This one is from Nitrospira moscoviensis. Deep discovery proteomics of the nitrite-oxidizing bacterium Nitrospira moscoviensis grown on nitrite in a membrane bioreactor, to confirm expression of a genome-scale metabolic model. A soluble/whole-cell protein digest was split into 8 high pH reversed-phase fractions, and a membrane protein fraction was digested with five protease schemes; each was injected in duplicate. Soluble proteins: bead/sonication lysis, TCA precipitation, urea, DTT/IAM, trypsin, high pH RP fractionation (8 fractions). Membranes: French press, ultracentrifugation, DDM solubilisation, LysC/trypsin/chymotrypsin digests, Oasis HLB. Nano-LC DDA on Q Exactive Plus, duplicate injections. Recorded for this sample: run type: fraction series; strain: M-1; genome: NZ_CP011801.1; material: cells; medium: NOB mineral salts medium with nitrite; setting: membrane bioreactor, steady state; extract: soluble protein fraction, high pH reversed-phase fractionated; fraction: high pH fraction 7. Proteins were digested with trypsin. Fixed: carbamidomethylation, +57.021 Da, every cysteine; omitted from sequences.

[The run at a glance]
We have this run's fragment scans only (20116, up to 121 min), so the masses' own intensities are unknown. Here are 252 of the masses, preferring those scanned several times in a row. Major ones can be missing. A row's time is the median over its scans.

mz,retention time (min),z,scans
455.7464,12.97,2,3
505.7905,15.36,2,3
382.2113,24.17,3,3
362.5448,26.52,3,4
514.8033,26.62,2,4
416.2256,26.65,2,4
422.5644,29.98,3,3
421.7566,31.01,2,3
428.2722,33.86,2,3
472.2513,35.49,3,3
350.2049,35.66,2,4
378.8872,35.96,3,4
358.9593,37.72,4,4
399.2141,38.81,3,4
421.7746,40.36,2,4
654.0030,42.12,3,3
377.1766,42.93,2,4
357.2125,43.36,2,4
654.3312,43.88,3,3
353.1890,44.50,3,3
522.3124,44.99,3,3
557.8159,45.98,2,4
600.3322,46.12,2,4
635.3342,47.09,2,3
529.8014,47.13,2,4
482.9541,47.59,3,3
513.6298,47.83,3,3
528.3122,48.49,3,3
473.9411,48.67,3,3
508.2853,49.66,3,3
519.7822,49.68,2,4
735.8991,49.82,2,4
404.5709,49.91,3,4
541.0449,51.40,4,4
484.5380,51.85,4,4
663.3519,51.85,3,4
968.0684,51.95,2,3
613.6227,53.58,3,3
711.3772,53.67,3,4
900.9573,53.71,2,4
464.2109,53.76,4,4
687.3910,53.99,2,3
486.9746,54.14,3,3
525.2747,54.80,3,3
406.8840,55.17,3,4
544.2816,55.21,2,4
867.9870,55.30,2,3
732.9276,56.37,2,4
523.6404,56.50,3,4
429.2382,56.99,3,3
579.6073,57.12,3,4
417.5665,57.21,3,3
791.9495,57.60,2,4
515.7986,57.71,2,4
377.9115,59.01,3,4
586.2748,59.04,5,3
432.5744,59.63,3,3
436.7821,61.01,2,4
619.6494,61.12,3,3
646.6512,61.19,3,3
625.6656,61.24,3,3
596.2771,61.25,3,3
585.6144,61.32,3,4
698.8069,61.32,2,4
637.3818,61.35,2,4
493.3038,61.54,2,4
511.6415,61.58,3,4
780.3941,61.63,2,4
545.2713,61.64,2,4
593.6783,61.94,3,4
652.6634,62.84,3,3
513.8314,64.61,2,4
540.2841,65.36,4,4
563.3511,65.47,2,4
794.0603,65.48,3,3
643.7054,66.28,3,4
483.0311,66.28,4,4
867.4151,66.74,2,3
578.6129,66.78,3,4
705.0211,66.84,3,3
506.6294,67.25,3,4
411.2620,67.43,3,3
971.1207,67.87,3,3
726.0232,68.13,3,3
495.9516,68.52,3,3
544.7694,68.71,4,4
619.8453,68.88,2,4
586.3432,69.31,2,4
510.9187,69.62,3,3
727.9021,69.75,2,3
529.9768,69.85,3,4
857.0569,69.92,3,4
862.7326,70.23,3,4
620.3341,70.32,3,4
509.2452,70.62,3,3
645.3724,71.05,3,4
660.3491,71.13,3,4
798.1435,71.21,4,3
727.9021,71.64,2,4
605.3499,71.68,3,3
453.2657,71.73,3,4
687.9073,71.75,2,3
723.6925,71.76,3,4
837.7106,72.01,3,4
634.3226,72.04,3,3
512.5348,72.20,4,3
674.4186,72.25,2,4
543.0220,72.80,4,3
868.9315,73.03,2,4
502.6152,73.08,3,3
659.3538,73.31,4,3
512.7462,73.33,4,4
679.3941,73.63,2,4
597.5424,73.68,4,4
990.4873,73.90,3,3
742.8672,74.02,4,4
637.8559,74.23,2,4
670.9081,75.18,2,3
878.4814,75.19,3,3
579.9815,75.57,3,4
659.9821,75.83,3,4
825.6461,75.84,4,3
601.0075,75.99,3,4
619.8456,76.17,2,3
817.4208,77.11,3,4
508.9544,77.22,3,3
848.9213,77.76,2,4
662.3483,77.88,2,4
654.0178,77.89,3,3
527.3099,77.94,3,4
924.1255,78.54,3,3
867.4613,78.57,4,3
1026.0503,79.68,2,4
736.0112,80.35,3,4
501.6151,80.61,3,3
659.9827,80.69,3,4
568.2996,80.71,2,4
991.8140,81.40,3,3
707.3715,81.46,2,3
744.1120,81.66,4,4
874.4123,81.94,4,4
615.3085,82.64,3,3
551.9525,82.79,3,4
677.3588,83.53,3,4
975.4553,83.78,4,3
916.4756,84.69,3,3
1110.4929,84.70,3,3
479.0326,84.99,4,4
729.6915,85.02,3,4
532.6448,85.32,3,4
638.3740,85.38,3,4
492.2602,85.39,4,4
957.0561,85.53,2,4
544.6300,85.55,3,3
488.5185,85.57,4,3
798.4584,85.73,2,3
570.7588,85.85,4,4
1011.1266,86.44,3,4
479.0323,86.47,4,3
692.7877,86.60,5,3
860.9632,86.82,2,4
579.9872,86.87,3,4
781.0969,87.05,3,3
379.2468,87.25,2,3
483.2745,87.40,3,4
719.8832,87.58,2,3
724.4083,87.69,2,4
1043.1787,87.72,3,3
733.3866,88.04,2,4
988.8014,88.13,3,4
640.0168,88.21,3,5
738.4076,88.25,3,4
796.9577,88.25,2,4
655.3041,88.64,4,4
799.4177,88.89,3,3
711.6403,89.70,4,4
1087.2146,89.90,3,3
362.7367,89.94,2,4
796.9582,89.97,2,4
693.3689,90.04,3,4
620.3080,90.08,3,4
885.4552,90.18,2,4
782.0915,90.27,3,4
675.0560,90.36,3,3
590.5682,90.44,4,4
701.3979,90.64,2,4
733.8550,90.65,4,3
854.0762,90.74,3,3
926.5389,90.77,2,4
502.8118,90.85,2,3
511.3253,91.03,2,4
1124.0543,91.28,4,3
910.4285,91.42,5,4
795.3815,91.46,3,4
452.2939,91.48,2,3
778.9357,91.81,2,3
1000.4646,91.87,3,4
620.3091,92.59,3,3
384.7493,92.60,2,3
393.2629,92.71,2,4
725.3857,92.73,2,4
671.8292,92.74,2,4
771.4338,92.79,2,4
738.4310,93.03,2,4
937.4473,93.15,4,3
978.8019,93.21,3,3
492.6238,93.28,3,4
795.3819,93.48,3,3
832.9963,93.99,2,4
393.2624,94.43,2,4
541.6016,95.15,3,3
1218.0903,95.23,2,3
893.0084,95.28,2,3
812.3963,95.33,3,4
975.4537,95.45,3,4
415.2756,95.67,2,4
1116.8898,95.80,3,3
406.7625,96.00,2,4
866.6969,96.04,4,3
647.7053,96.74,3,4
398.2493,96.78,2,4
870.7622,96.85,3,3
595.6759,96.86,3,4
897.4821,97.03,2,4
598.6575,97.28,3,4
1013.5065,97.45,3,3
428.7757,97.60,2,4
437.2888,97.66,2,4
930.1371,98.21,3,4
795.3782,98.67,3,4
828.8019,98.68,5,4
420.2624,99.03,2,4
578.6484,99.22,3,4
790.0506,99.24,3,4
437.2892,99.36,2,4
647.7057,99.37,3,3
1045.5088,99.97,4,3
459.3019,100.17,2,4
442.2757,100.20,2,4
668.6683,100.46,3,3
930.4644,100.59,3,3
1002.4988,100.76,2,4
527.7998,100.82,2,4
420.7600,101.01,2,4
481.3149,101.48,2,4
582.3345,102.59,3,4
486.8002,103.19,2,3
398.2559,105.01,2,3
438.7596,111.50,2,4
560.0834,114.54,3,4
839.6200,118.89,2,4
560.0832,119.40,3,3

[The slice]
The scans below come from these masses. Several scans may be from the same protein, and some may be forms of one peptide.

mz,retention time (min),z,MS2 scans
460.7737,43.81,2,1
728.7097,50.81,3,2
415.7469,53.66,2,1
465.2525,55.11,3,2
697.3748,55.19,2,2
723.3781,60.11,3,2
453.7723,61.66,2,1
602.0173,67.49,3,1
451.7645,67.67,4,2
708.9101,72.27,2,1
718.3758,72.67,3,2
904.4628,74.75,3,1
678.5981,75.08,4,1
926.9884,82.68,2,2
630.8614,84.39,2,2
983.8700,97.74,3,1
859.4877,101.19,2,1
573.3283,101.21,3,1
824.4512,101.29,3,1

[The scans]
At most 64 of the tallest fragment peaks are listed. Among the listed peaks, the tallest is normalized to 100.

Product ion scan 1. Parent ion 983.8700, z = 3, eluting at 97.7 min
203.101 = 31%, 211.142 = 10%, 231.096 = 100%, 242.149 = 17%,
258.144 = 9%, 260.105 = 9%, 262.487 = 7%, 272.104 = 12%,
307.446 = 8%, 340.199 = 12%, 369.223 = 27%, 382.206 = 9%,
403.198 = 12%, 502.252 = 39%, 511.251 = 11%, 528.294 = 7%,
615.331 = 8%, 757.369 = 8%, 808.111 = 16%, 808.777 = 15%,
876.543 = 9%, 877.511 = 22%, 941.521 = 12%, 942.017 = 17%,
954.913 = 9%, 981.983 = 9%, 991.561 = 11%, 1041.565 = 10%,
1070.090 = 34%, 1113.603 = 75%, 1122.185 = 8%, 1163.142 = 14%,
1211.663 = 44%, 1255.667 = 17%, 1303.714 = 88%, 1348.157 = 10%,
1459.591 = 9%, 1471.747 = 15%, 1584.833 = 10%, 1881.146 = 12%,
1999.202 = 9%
Fragment matches: a2 203.10, internal-IP 211.14, b2 231.10, internal-GTV 258.14, y3 369.22, y17^2 941.52, y17^2 iso1 942.02, y19^2 1041.57, y20^2 1070.09, y21^2 1113.60, y22^2 1163.14, y23^2 1211.66, y25^2 1303.71
Putative peptide: TEIPSPVSGTVESISTVTGQVLLREPPR, high
Source protein: KOW domain-containing protein (NITMOv2_3301, A0A0K2GFR2)

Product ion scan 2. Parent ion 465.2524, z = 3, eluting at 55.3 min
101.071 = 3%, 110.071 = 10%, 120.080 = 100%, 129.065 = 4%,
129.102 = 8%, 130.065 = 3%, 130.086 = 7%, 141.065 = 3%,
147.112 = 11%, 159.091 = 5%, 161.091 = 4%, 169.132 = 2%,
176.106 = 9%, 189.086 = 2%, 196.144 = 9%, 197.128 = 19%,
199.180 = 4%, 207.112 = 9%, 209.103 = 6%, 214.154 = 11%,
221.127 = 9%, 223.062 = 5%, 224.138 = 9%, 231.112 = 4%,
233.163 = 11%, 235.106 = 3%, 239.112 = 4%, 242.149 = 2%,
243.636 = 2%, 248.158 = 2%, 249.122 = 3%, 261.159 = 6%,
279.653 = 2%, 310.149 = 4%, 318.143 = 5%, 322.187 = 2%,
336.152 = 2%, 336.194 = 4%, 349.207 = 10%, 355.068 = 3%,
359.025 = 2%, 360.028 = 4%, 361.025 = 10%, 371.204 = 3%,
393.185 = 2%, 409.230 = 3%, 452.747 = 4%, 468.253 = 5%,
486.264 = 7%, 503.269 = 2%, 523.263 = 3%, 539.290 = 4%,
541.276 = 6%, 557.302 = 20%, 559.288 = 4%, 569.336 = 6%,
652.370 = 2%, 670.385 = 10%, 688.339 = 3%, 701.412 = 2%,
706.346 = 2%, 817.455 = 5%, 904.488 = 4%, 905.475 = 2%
Fragment matches: a1 101.07, immonium H 110.07, immonium F 120.08, y1-H2O 129.10, y1-NH3 130.09, y1 147.11, internal-TS-CO 161.09, internal-TS 189.09, internal-SF-CO 207.11, internal-AH 209.10, a2 214.15, internal-FT-CO 221.13, b2-H2O 224.14, internal-FT-H2O 231.11, internal-LF-CO 233.16, internal-SF 235.11, internal-HT 239.11, b2 242.15, y4^2 243.64, y2 248.16, internal-FT 249.12, internal-LF 261.16, internal-AHT 310.15, internal-FTS-H2O 318.14, internal-IAH 322.19, internal-FTS 336.15, y3 349.21, b3-H2O 371.20, y7^2 409.23, y8^2 452.75, y4-H2O 468.25, y4 486.26, y9^2 503.27, y5-H2O 539.29, y5 557.30, b5-H2O 559.29, y6-H2O 652.37, y6 670.39, b6-H2O 706.35, y7 817.46, y8 904.49
Putative peptide: QLFTSFIAHTTK, very high
Source protein: Putative Regulatory protein, FmdB family (NITMOv2_3832, A0A0K2GH04)

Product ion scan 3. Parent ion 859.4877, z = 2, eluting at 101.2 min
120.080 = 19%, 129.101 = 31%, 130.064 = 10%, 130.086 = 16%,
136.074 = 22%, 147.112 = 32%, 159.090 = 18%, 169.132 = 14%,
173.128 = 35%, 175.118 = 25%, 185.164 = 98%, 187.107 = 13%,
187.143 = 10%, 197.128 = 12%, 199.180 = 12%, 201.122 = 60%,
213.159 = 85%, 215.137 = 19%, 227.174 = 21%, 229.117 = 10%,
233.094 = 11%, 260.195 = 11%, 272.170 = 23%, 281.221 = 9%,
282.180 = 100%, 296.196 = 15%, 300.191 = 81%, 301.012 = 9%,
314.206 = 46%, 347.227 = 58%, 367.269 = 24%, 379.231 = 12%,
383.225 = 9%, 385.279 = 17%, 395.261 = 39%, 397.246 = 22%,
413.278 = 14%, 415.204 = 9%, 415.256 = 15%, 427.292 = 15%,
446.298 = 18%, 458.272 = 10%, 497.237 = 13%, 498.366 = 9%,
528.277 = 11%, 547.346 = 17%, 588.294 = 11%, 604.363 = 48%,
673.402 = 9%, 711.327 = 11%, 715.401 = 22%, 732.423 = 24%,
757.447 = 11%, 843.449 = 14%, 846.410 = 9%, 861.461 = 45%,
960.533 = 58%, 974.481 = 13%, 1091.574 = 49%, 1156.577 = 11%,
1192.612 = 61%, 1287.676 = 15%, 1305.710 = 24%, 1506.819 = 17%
Fragment matches: y1-H2O 129.10, y1-NH3 130.09, y1 147.11, internal-SL-CO 173.13, a2 185.16, internal-VS 187.11, internal-LT-CO 187.14, internal-LT-H2O 197.13, internal-LL-CO 199.18, internal-SL 201.12, b2 213.16, internal-LT 215.14, internal-LL 227.17, internal-VE 229.12, internal-TM 233.09, y2 260.20, b3-H2O 282.18, internal-SLL-H2O 296.20, b3 300.19, internal-SLL 314.21, y3 347.23, a4 385.28, b4-H2O 395.26, b4 413.28, internal-SLLT 415.26, y4 446.30, y5 547.35, y11-NH3^2 588.29, y6 604.36, y7-NH3 715.40, y7 732.42, y8-H2O 843.45, y8 861.46, y9 960.53, y10 1091.57, y11 1192.61, y12-H2O 1287.68, y12 1305.71
Putative peptide: LVSLLTMVEQGTVSLK, very high
Source protein: Aspartyl/glutamyl-tRNA(Asn/Gln) amidotransferase subunit B (gatB, A0A0K2GFU3)

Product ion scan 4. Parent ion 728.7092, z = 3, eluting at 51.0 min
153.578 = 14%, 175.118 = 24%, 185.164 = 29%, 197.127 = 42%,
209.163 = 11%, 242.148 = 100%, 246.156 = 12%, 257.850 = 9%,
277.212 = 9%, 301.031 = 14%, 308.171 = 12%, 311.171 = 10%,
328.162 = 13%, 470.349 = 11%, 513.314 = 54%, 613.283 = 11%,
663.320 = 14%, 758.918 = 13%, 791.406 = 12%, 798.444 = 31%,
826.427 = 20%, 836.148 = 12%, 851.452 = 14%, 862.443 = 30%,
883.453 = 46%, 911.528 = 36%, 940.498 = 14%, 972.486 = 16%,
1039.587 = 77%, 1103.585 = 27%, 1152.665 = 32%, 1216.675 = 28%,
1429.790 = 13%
Fragment matches: y1 175.12, b3 242.15, y2 246.16, internal-GHI 308.17, y5 513.31, y8-CH4SO 798.44, y8 862.44, y9-CH4SO 911.53, y10-CH4SO 1039.59, y10 1103.59, y11-CH4SO 1152.67, y11 1216.68
Putative peptide: AAVLNASM[Oxidation]GHIQITTM[Oxidation]PAVAR, high
Source protein: GYD family protein (NITMOv2_0430, A0A0K2G7B1)

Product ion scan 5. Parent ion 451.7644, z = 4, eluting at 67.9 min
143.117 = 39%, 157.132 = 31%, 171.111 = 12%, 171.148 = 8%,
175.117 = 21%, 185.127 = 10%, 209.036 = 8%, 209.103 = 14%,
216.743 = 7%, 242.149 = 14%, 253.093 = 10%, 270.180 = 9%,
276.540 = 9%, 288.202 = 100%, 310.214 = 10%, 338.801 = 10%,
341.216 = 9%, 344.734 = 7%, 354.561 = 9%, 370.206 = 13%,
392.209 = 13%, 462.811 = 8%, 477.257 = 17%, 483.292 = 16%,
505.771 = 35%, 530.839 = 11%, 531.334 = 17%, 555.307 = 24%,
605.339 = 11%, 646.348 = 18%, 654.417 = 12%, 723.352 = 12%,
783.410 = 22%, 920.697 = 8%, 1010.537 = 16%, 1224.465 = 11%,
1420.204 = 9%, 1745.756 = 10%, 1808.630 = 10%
Fragment matches: internal-LG-CO 143.12, a2 157.13, internal-LG 171.11, y1 175.12, b2 185.13, b3 242.15, internal-HD 253.09, internal-GLV 270.18, y2 288.20, internal-AGLV 341.22, y6^2 392.21, y8^2 477.26, b6 483.29, y9^2 505.77, y10^2 555.31, y5 646.35, y6 783.41, y9 1010.54
Putative peptide: ALGIAGLVVGGIHDKDLR, very high
Source protein: KOW domain-containing protein (NITMOv2_3301, A0A0K2GFR2)

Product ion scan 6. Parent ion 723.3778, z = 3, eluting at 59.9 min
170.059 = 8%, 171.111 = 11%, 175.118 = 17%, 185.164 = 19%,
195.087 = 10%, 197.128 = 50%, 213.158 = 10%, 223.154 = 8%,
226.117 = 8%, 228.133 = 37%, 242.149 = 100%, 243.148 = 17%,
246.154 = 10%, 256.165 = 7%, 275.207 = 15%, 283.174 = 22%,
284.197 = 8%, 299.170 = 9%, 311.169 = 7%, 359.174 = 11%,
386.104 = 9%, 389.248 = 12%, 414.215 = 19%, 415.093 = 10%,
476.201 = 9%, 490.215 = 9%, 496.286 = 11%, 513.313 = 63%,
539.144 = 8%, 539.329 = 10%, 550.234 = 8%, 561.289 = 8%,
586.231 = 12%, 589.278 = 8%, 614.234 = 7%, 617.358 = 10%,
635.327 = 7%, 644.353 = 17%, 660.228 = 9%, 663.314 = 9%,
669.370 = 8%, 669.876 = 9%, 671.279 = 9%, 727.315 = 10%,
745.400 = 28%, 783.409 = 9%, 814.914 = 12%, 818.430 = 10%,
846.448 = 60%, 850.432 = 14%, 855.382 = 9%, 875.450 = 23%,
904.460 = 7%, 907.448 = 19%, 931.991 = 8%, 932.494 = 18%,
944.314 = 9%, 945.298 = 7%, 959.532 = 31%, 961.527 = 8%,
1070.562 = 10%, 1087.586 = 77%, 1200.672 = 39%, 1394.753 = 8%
Compared with scan 4, the neutral mass is about 15.99 Da lighter. The peaks in common include that scan's b3, y1, y2 and y5. Shifted by that mass: that scan's y8 to 846.45, y10 to 1087.59, y11 to 1200.67.
Fragment matches: internal-AV 171.11, y1 175.12, internal-VL-CO 185.16, internal-GH 195.09, internal-VL 213.16, internal-LN 228.13, b3 242.15, y2 246.15, internal-AVL 284.20, internal-LNA 299.17, y5-NH3 496.29, y5 513.31, y6 644.35, y12^2 669.37, y12^2 iso1 669.88, y7 745.40, y15^2 814.91, y16-CH4SO^2 818.43, y8 846.45, y16^2 850.43, y17-CH4SO^2 875.45, b10-CH4SO 904.46, y17^2 907.45, y9 959.53, y10-NH3 1070.56, y10 1087.59, y11 1200.67, y13 1394.75
Putative peptide: AAVLNASM[Oxidation]GHIQITTMPAVAR, very high
Source protein: GYD family protein (NITMOv2_0430, A0A0K2G7B1)

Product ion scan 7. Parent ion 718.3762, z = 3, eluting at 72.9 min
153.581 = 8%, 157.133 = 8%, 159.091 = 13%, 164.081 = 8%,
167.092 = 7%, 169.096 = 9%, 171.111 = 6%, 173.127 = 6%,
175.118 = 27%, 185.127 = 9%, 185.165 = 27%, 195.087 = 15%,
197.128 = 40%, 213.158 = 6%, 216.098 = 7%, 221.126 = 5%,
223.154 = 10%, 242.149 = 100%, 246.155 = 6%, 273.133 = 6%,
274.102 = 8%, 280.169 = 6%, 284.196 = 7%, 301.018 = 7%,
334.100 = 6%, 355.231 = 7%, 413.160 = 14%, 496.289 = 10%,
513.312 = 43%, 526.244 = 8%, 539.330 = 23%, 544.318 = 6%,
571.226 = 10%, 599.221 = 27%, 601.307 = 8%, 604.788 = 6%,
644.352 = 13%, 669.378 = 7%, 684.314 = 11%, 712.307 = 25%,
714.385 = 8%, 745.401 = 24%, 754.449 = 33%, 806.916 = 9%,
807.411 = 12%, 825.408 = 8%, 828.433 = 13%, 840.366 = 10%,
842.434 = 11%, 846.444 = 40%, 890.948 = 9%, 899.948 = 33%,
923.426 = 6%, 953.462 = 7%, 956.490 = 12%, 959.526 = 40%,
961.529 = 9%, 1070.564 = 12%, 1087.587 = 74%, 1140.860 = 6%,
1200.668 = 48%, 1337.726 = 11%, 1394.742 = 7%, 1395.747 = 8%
Against scan 6, the neutral mass is about 15.00 Da lighter. The peaks in common include scan 6's y5, y6, y7, y8, y9, y10, y11 and y13. Shifted by that mass, divided by the ion's charge: that scan's y17^2 to 899.95.
Fragment matches: internal-GH-CO 167.09, internal-PA 169.10, internal-AV 171.11, y1 175.12, internal-VL-CO 185.17, internal-GH 195.09, internal-VL 213.16, b3 242.15, y2 246.16, internal-N[Deamidated]AS 274.10, internal-AVL 284.20, b4 355.23, internal-SMGH 413.16, y5-NH3 496.29, y5 513.31, y6 644.35, y7 745.40, y15^2 806.92, y15^2 iso1 807.41, y8-H2O 828.43, y16^2 842.43, y8 846.44, y17-H2O^2 890.95, y17^2 899.95, y18^2 956.49, y9 959.53, y10-NH3 1070.56, y10 1087.59, y11 1200.67, y12 1337.73, y13 1394.74, y13 iso1 1395.75
Putative peptide: AAVLN[Deamidated]ASMGHIQITTMPAVAR, very high
Source protein: GYD family protein (NITMOv2_0430, A0A0K2G7B1)

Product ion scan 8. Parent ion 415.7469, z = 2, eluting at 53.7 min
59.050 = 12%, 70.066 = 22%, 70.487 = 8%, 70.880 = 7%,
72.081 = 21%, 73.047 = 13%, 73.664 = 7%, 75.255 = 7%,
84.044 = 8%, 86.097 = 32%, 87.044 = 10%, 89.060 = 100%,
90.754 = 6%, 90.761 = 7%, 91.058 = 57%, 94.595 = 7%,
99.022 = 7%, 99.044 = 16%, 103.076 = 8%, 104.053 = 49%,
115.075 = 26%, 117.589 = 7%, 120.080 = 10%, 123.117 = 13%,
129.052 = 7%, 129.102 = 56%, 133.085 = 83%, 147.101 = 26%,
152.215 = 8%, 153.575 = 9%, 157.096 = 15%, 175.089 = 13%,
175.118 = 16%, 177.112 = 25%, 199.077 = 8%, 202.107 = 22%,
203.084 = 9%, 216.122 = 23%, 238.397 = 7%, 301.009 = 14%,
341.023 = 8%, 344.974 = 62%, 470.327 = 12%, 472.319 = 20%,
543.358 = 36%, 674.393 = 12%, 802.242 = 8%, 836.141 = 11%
Fragment matches: immonium V 72.08, immonium L/I 86.10, immonium M 104.05, a2 129.10, b2 157.10, y1 175.12, y4 472.32, y5 543.36, y6 674.39
Putative peptide: GVMALLAR, very high
Source protein: Uroporphyrin-III C-methyltransferase (cbiG, A0A0K2GBQ5)

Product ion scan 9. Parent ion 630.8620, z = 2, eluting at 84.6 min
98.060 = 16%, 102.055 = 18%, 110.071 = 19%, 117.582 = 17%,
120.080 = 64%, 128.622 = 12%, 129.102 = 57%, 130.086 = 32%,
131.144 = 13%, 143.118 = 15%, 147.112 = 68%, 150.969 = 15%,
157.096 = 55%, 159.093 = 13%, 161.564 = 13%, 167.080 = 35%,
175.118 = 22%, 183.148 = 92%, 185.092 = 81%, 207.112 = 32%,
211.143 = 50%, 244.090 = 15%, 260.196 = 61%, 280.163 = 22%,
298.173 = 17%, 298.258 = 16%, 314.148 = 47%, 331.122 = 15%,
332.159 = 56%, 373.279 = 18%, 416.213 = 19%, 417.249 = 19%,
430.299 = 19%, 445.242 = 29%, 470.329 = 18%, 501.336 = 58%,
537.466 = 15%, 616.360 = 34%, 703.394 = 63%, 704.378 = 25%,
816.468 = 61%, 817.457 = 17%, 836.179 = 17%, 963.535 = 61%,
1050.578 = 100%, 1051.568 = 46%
Fragment matches: immonium F 120.08, y1-H2O 129.10, y1-NH3 130.09, y1 147.11, internal-PS-CO 157.10, internal-PS-H2O 167.08, a2 183.15, internal-PS 185.09, b2 211.14, internal-DAG 244.09, y2 260.20, b3-H2O 280.16, b3 298.17, internal-PSF-H2O 314.15, internal-SDAG 331.12, internal-PSF 332.16, y3 373.28, a4 417.25, y4 430.30, b4 445.24, y5 501.34, y6 616.36, y7 703.39, y8 816.47, y9 963.54, y10 1050.58
Putative peptide: LPSFLSDAGILK, very high
Source protein: Outer membrane protein assembly factor BamA (NITMOv2_3540, A0A0K2GH52)

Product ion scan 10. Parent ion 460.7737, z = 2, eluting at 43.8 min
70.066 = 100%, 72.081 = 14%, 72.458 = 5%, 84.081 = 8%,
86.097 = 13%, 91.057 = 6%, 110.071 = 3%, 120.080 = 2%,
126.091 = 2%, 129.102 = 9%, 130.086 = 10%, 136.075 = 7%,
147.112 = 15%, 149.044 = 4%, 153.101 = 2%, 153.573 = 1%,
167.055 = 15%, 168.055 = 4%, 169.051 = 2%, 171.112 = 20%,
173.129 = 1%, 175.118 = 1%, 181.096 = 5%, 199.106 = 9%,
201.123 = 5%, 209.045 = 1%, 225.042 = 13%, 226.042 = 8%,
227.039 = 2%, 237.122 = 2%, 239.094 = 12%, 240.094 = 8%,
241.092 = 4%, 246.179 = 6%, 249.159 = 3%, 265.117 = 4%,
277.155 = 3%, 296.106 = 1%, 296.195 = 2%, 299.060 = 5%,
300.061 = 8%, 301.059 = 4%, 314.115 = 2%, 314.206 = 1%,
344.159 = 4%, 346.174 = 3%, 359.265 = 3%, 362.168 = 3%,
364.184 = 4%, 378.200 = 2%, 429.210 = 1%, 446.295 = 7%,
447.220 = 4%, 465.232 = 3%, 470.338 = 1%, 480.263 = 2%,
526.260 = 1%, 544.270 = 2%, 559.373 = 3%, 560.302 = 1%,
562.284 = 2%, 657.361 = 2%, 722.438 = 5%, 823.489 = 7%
Fragment matches: immonium P 70.07, immonium V 72.08, immonium K-NH3 84.08, immonium L/I 86.10, y1-H2O 129.10, y1-NH3 130.09, immonium Y 136.08, y1 147.11, a2 171.11, internal-IS-CO 173.13, b2-H2O 181.10, b2 199.11, internal-IS 201.12, internal-TY-CO 237.12, y2 246.18, internal-YI-CO 249.16, internal-TY 265.12, internal-YI 277.16, internal-ISL-H2O 296.20, internal-ISL 314.21, b3-H2O 344.16, internal-YIS-H2O 346.17, y3 359.27, b3 362.17, internal-YIS 364.18, internal-TYI 378.20, y4 446.30, internal-TYIS 465.23, b5-H2O 544.27, y5 559.37, b5 562.28, b6-H2O 657.36, y6 722.44, y7 823.49
Putative peptide: PTYISLVK, very high
Source protein: GYD family protein (NITMOv2_0430, A0A0K2G7B1)

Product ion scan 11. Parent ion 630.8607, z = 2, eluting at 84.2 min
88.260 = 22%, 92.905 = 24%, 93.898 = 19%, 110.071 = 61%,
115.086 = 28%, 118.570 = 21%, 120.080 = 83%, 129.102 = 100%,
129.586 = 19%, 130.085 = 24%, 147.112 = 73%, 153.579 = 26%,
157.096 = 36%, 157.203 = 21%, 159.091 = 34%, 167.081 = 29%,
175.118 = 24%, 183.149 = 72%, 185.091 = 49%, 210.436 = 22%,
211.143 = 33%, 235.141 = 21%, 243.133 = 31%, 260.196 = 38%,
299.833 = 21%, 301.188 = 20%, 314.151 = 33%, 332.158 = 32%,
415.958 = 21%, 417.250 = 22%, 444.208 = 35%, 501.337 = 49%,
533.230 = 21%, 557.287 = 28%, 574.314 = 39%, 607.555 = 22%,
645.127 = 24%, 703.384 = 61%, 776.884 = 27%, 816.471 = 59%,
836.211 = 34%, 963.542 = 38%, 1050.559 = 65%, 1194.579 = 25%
Same precursor as scan 9 and at about the same time. Recurring here: scan 9's b2, y1, y2, y5, y7, y8, y9 and y10.
Fragment matches: immonium F 120.08, y1-H2O 129.10, y1-NH3 130.09, y1 147.11, a2 183.15, b2 211.14, y2 260.20, internal-PSF 332.16, y5 501.34, y11^2 574.31, y7 703.38, y8 816.47, y9 963.54, y10 1050.56
Putative peptide: LPSFLSDAGILK, very high
Source protein: Outer membrane protein assembly factor BamA (NITMOv2_3540, A0A0K2GH52)

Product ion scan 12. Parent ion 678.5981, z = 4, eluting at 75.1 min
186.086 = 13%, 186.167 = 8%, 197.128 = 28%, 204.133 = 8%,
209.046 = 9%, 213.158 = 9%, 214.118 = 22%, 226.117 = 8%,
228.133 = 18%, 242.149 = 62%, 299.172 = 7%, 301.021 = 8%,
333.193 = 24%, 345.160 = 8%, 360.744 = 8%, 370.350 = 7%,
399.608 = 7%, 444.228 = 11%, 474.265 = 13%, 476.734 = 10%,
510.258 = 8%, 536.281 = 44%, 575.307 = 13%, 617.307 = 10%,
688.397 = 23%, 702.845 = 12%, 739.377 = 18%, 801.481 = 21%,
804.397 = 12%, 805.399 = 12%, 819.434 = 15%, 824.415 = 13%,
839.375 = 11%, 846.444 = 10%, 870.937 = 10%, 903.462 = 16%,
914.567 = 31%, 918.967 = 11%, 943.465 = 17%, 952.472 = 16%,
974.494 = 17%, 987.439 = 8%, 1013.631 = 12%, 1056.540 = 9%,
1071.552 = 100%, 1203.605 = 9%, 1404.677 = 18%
Fragment matches: internal-NA 186.09, internal-VL 213.16, internal-LN 228.13, b3 242.15, internal-LNA 299.17, y2 333.19, y3-H2O 444.23, b10^2 476.73, y9^2 536.28, y12^2 702.85, y6 804.40, y6 iso1 805.40, y7 903.46, b10 952.47, y8 974.49, y9 1071.55, y12 1404.68
Putative peptide: AAVLNASMGHIQITTMPAVARDEWK as its M+1 isotope, high
Source protein: GYD family protein (NITMOv2_0430, A0A0K2G7B1)

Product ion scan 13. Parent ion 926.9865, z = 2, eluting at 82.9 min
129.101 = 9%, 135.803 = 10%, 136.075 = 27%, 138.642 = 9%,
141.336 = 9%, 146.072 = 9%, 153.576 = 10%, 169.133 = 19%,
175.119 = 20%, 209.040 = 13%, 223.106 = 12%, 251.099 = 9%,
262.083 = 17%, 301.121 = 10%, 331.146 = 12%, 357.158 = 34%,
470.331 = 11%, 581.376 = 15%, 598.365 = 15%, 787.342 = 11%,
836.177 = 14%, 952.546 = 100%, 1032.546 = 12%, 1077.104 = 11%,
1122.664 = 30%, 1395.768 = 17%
Fragment matches: y1 175.12, b2 262.08, a3 331.15, internal-CPV 357.16, y5 598.37, y9 952.55, y11 1122.66, y13 1395.77
Putative peptide: TCPVCLGLPGSLPVINR, high
Source protein: Aspartyl/glutamyl-tRNA(Asn/Gln) amidotransferase subunit B (gatB, A0A0K2GFU3)

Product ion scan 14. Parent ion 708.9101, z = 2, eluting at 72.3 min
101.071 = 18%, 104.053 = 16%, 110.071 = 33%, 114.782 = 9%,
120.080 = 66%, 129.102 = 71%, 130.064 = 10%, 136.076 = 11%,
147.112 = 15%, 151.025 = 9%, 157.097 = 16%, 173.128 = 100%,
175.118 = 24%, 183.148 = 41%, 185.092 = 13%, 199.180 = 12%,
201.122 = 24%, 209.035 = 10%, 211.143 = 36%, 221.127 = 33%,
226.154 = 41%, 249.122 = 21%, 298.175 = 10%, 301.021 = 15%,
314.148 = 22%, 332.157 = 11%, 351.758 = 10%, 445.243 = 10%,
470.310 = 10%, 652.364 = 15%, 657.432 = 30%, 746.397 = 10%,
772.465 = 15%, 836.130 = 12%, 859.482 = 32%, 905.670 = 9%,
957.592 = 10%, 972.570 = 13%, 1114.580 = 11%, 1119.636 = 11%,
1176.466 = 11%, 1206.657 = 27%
Compared with scan 9, this peptide measures about 156.10 Da heavier. Recurring here: scan 9's b2, b3 and b4. Moved by the same mass: that scan's y5 to 657.43 (y6 here), y6 to 772.47 (y7 here), y8 to 972.57 (y9 here).
Fragment matches: immonium F 120.08, y1 175.12, a2 183.15, b2 211.14, b3 298.18, internal-PSF-H2O 314.15, internal-PSF 332.16, b4 445.24, y12^2 652.36, y6 657.43, y7 772.47, y9 972.57
Putative peptide: LPSFLSDAGILKR, very high
Source protein: Outer membrane protein assembly factor BamA (NITMOv2_3540, A0A0K2GH52)

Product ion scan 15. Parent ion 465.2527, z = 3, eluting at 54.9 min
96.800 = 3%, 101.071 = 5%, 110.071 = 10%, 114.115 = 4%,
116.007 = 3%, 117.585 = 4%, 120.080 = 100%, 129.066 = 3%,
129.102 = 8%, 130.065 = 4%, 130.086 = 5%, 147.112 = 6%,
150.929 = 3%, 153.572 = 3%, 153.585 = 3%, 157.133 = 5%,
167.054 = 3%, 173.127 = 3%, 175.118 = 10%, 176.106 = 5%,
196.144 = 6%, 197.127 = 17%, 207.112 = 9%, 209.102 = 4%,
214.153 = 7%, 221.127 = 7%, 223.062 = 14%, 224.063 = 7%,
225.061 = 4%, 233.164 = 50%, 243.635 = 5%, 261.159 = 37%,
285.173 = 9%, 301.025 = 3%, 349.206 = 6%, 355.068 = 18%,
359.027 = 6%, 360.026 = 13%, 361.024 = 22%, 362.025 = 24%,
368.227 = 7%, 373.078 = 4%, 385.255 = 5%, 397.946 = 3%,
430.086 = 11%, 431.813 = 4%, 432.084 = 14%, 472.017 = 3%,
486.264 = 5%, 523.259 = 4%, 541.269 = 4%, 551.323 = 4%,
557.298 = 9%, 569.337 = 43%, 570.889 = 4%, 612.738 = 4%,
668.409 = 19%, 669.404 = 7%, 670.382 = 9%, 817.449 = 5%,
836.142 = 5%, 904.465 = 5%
Same precursor as scan 2 and at about the same time. Shared peaks include scan 2's y1, y3, y4, y4^2, y5, y6 and y7.
Fragment matches: a1 101.07, immonium H 110.07, immonium F 120.08, y1-H2O 129.10, y1-NH3 130.09, y1 147.11, a2 214.15, y4^2 243.64, y3 349.21, y4 486.26, y5 557.30, y6 670.38, y7 817.45
Putative peptide: QLFTSFIAHTTK, very high
Source protein: Putative Regulatory protein, FmdB family (NITMOv2_3832, A0A0K2GH04)

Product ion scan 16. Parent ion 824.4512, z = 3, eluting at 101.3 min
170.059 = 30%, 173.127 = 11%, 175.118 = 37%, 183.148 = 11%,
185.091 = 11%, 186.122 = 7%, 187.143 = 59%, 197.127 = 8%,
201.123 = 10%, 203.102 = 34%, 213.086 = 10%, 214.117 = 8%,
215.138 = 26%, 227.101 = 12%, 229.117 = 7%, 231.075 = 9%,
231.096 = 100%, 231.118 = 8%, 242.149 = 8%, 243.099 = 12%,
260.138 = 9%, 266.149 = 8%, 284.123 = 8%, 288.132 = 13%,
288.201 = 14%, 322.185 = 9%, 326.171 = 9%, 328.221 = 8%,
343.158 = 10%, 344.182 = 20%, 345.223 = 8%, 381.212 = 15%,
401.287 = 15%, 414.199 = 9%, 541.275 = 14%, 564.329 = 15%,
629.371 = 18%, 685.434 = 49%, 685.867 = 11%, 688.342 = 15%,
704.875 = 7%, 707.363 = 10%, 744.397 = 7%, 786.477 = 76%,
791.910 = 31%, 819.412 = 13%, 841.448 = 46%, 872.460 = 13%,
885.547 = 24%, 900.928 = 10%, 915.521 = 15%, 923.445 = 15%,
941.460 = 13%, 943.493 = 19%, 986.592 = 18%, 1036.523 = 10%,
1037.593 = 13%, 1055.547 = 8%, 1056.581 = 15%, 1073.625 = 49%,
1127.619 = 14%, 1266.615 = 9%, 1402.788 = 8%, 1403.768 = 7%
Fragment matches: internal-TV-CO 173.13, y1 175.12, internal-PS 185.09, internal-PV 197.13, internal-TV 201.12, a2 203.10, b2-H2O 213.09, internal-VE 229.12, b2 231.10, y2 288.20, b3-H2O 326.17, b3 344.18, internal-PSPV 381.21, y3 401.29, y6 685.43, y7 786.48, y8 885.55, y9 986.59, y10 1073.63, b13-H2O 1266.62, y13 1402.79
Putative peptide: TEIPSPVSGTVESISTVTGQVLLR as its M+1 isotope, high
Source protein: KOW domain-containing protein (NITMOv2_3301, A0A0K2GFR2)

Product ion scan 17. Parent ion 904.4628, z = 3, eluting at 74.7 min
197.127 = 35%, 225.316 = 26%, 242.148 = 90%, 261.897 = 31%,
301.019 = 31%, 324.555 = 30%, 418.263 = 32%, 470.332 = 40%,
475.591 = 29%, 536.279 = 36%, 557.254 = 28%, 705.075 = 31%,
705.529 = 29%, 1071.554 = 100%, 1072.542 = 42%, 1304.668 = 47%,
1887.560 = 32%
Fragment matches: b3 242.15, y9^2 536.28, y9 1071.55
Putative peptide: AAVLNASMGHIQITTMPAVARDEWK as its M+1 isotope, low
Source protein: GYD family protein (NITMOv2_0430, A0A0K2G7B1), if the peptide is right

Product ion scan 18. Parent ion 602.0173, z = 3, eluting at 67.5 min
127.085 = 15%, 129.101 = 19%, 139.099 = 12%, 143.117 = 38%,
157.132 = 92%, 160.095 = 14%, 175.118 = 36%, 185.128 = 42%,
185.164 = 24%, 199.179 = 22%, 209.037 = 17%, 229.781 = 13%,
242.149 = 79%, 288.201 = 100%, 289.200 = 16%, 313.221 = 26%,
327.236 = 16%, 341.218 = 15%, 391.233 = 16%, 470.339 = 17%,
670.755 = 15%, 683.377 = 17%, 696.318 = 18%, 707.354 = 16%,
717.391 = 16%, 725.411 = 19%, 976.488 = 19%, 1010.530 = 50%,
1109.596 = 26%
Same neutral mass as scan 5, at another charge and at about the same time. The peaks in common include scan 5's b2, b3, y1, y2 and y9.
Fragment matches: a2 157.13, y1 175.12, b2 185.13, b3 242.15, y2 288.20, internal-AGLV 341.22, y14^2 725.41, y9 1010.53, y10 1109.60
Putative peptide: ALGIAGLVVGGIHDKDLR, high
Source protein: KOW domain-containing protein (NITMOv2_3301, A0A0K2GFR2)

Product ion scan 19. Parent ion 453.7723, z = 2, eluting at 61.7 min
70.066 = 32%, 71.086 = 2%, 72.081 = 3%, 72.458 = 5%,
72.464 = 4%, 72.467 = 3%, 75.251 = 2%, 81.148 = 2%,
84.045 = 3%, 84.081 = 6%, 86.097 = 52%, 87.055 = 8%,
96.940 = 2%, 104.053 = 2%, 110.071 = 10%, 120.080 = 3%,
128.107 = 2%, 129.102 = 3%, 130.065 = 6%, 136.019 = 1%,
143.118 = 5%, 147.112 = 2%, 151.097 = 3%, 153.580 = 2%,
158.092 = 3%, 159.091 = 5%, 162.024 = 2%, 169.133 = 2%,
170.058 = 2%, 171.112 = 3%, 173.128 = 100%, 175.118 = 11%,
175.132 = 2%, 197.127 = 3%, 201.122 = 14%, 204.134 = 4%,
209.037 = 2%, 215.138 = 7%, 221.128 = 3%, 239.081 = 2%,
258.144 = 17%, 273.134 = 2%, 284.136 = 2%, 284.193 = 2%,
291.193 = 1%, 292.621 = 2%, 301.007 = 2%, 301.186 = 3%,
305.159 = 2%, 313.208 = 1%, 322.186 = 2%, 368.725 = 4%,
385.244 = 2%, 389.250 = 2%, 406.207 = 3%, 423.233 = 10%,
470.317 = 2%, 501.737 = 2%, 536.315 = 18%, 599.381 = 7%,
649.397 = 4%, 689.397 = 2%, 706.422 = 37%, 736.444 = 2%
Fragment matches: immonium L/I 86.10, immonium F 120.08, internal-LG-CO 143.12, y1-NH3 158.09, internal-LG 171.11, a2 173.13, y1 175.12, internal-IT-H2O 197.13, b2 201.12, internal-IT 215.14, b3 258.14, internal-LGL 284.19, y2-NH3 305.16, y2 322.19, internal-GLIT 385.24, y3-NH3 406.21, y3 423.23, y4 536.32, y5 649.40, y6-NH3 689.40, y6 706.42
Putative peptide: SLGLITFR, very high
Source protein: Outer membrane protein assembly factor BamA (NITMOv2_3540, A0A0K2GH52)

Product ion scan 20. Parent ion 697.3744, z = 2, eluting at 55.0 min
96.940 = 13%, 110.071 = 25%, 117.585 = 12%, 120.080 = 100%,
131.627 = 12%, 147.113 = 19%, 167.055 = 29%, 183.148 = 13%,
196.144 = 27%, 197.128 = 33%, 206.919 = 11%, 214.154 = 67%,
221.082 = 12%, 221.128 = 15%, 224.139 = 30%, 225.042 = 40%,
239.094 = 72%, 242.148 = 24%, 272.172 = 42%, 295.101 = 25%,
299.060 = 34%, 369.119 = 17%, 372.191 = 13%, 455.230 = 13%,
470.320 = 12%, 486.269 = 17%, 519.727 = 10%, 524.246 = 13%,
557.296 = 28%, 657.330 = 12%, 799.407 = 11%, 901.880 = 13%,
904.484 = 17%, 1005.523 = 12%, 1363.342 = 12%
Same neutral mass as scan 2, in a different charge state and at about the same time. The peaks in common include scan 2's b2, y1, y4, y5 and y8.
Fragment matches: immonium H 110.07, immonium F 120.08, y1 147.11, a2 214.15, b2-H2O 224.14, b2 242.15, b3-NH3 372.19, y4 486.27, y5 557.30, y8 904.48, y9 1005.52
Putative peptide: QLFTSFIAHTTK, very high
Source protein: Putative Regulatory protein, FmdB family (NITMOv2_3832, A0A0K2GH04)

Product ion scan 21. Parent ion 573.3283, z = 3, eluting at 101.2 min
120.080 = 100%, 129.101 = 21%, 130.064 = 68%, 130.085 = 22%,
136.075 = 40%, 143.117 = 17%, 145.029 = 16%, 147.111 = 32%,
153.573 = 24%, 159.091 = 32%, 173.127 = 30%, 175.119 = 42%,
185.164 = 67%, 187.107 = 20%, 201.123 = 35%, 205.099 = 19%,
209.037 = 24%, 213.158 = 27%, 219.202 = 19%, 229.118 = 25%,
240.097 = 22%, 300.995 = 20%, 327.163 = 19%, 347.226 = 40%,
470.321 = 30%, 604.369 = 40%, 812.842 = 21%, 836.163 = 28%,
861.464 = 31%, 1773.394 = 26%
Same neutral mass as scan 3, in a different charge state and at about the same time. The peaks in common include scan 3's b2, y1, y3, y6 and y8.
Fragment matches: y1-H2O 129.10, y1-NH3 130.09, y1 147.11, a2 185.16, b2 213.16, y3 347.23, y6 604.37, y8 861.46
Putative peptide: LVSLLTMVEQGTVSLK, high
Source protein: Aspartyl/glutamyl-tRNA(Asn/Gln) amidotransferase subunit B (gatB, A0A0K2GFU3)

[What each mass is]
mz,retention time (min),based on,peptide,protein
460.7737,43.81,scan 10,PTYISLVK,GYD family protein (A0A0K2G7B1)
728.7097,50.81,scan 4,AAVLNASM[Oxidation]GHIQITTM[Oxidation]PAVAR,GYD family protein (A0A0K2G7B1)
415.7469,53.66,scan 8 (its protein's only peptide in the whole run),GVMALLAR,cbiG (rests on one peptide)
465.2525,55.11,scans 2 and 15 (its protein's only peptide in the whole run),QLFTSFIAHTTK,"Putative Regulatory protein, FmdB family (A0A0K2GH04) (rests on one peptide)"
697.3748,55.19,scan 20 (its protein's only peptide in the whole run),QLFTSFIAHTTK,"Putative Regulatory protein, FmdB family (A0A0K2GH04) (rests on one peptide)"
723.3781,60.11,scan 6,AAVLNASM[Oxidation]GHIQITTMPAVAR,GYD family protein (A0A0K2G7B1)
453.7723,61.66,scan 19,SLGLITFR,Outer membrane protein assembly factor BamA (A0A0K2GH52)
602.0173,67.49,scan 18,ALGIAGLVVGGIHDKDLR,KOW domain-containing protein (A0A0K2GFR2)
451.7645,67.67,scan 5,ALGIAGLVVGGIHDKDLR,KOW domain-containing protein (A0A0K2GFR2)
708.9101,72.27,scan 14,LPSFLSDAGILKR,Outer membrane protein assembly factor BamA (A0A0K2GH52)
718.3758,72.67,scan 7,AAVLN[Deamidated]ASMGHIQITTMPAVAR,GYD family protein (A0A0K2G7B1)
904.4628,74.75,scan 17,AAVLNASMGHIQITTMPAVARDEWK as its M+1 isotope (uncertain),"GYD family protein (A0A0K2G7B1), if the peptide is right"
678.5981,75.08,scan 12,AAVLNASMGHIQITTMPAVARDEWK as its M+1 isotope,GYD family protein (A0A0K2G7B1)
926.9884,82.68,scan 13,TCPVCLGLPGSLPVINR,gatB
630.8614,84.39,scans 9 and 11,LPSFLSDAGILK,Outer membrane protein assembly factor BamA (A0A0K2GH52)
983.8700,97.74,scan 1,TEIPSPVSGTVESISTVTGQVLLREPPR,KOW domain-containing protein (A0A0K2GFR2)
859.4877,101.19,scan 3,LVSLLTMVEQGTVSLK,gatB
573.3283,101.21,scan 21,LVSLLTMVEQGTVSLK,gatB
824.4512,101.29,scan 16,TEIPSPVSGTVESISTVTGQVLLR as its M+1 isotope,KOW domain-containing protein (A0A0K2GFR2)

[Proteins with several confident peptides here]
- Scans 1, 5, 16 and 18: 3 peptides of KOW domain-containing protein (NITMOv2_3301, A0A0K2GFR2). These scans cover residues 98-125 and 210-227 of its 375 residues.
- Scans 3, 13 and 21: 2 peptides of Aspartyl/glutamyl-tRNA(Asn/Gln) amidotransferase subunit B (gatB, A0A0K2GFU3). These scans cover residues 37-53 and 371-386 of its 476 residues.
- Scans 4, 6, 7, 10 and 12: 3 peptides of GYD family protein (NITMOv2_0430, A0A0K2G7B1). These scans cover residues 2-9 and 67-91 of its 101 residues. Scan 17 may belong here too.
- Scans 9, 11, 14 and 19: 3 peptides of Outer membrane protein assembly factor BamA (NITMOv2_3540, A0A0K2GH52). These scans cover residues 233-245 and 494-501 of its 780 residues.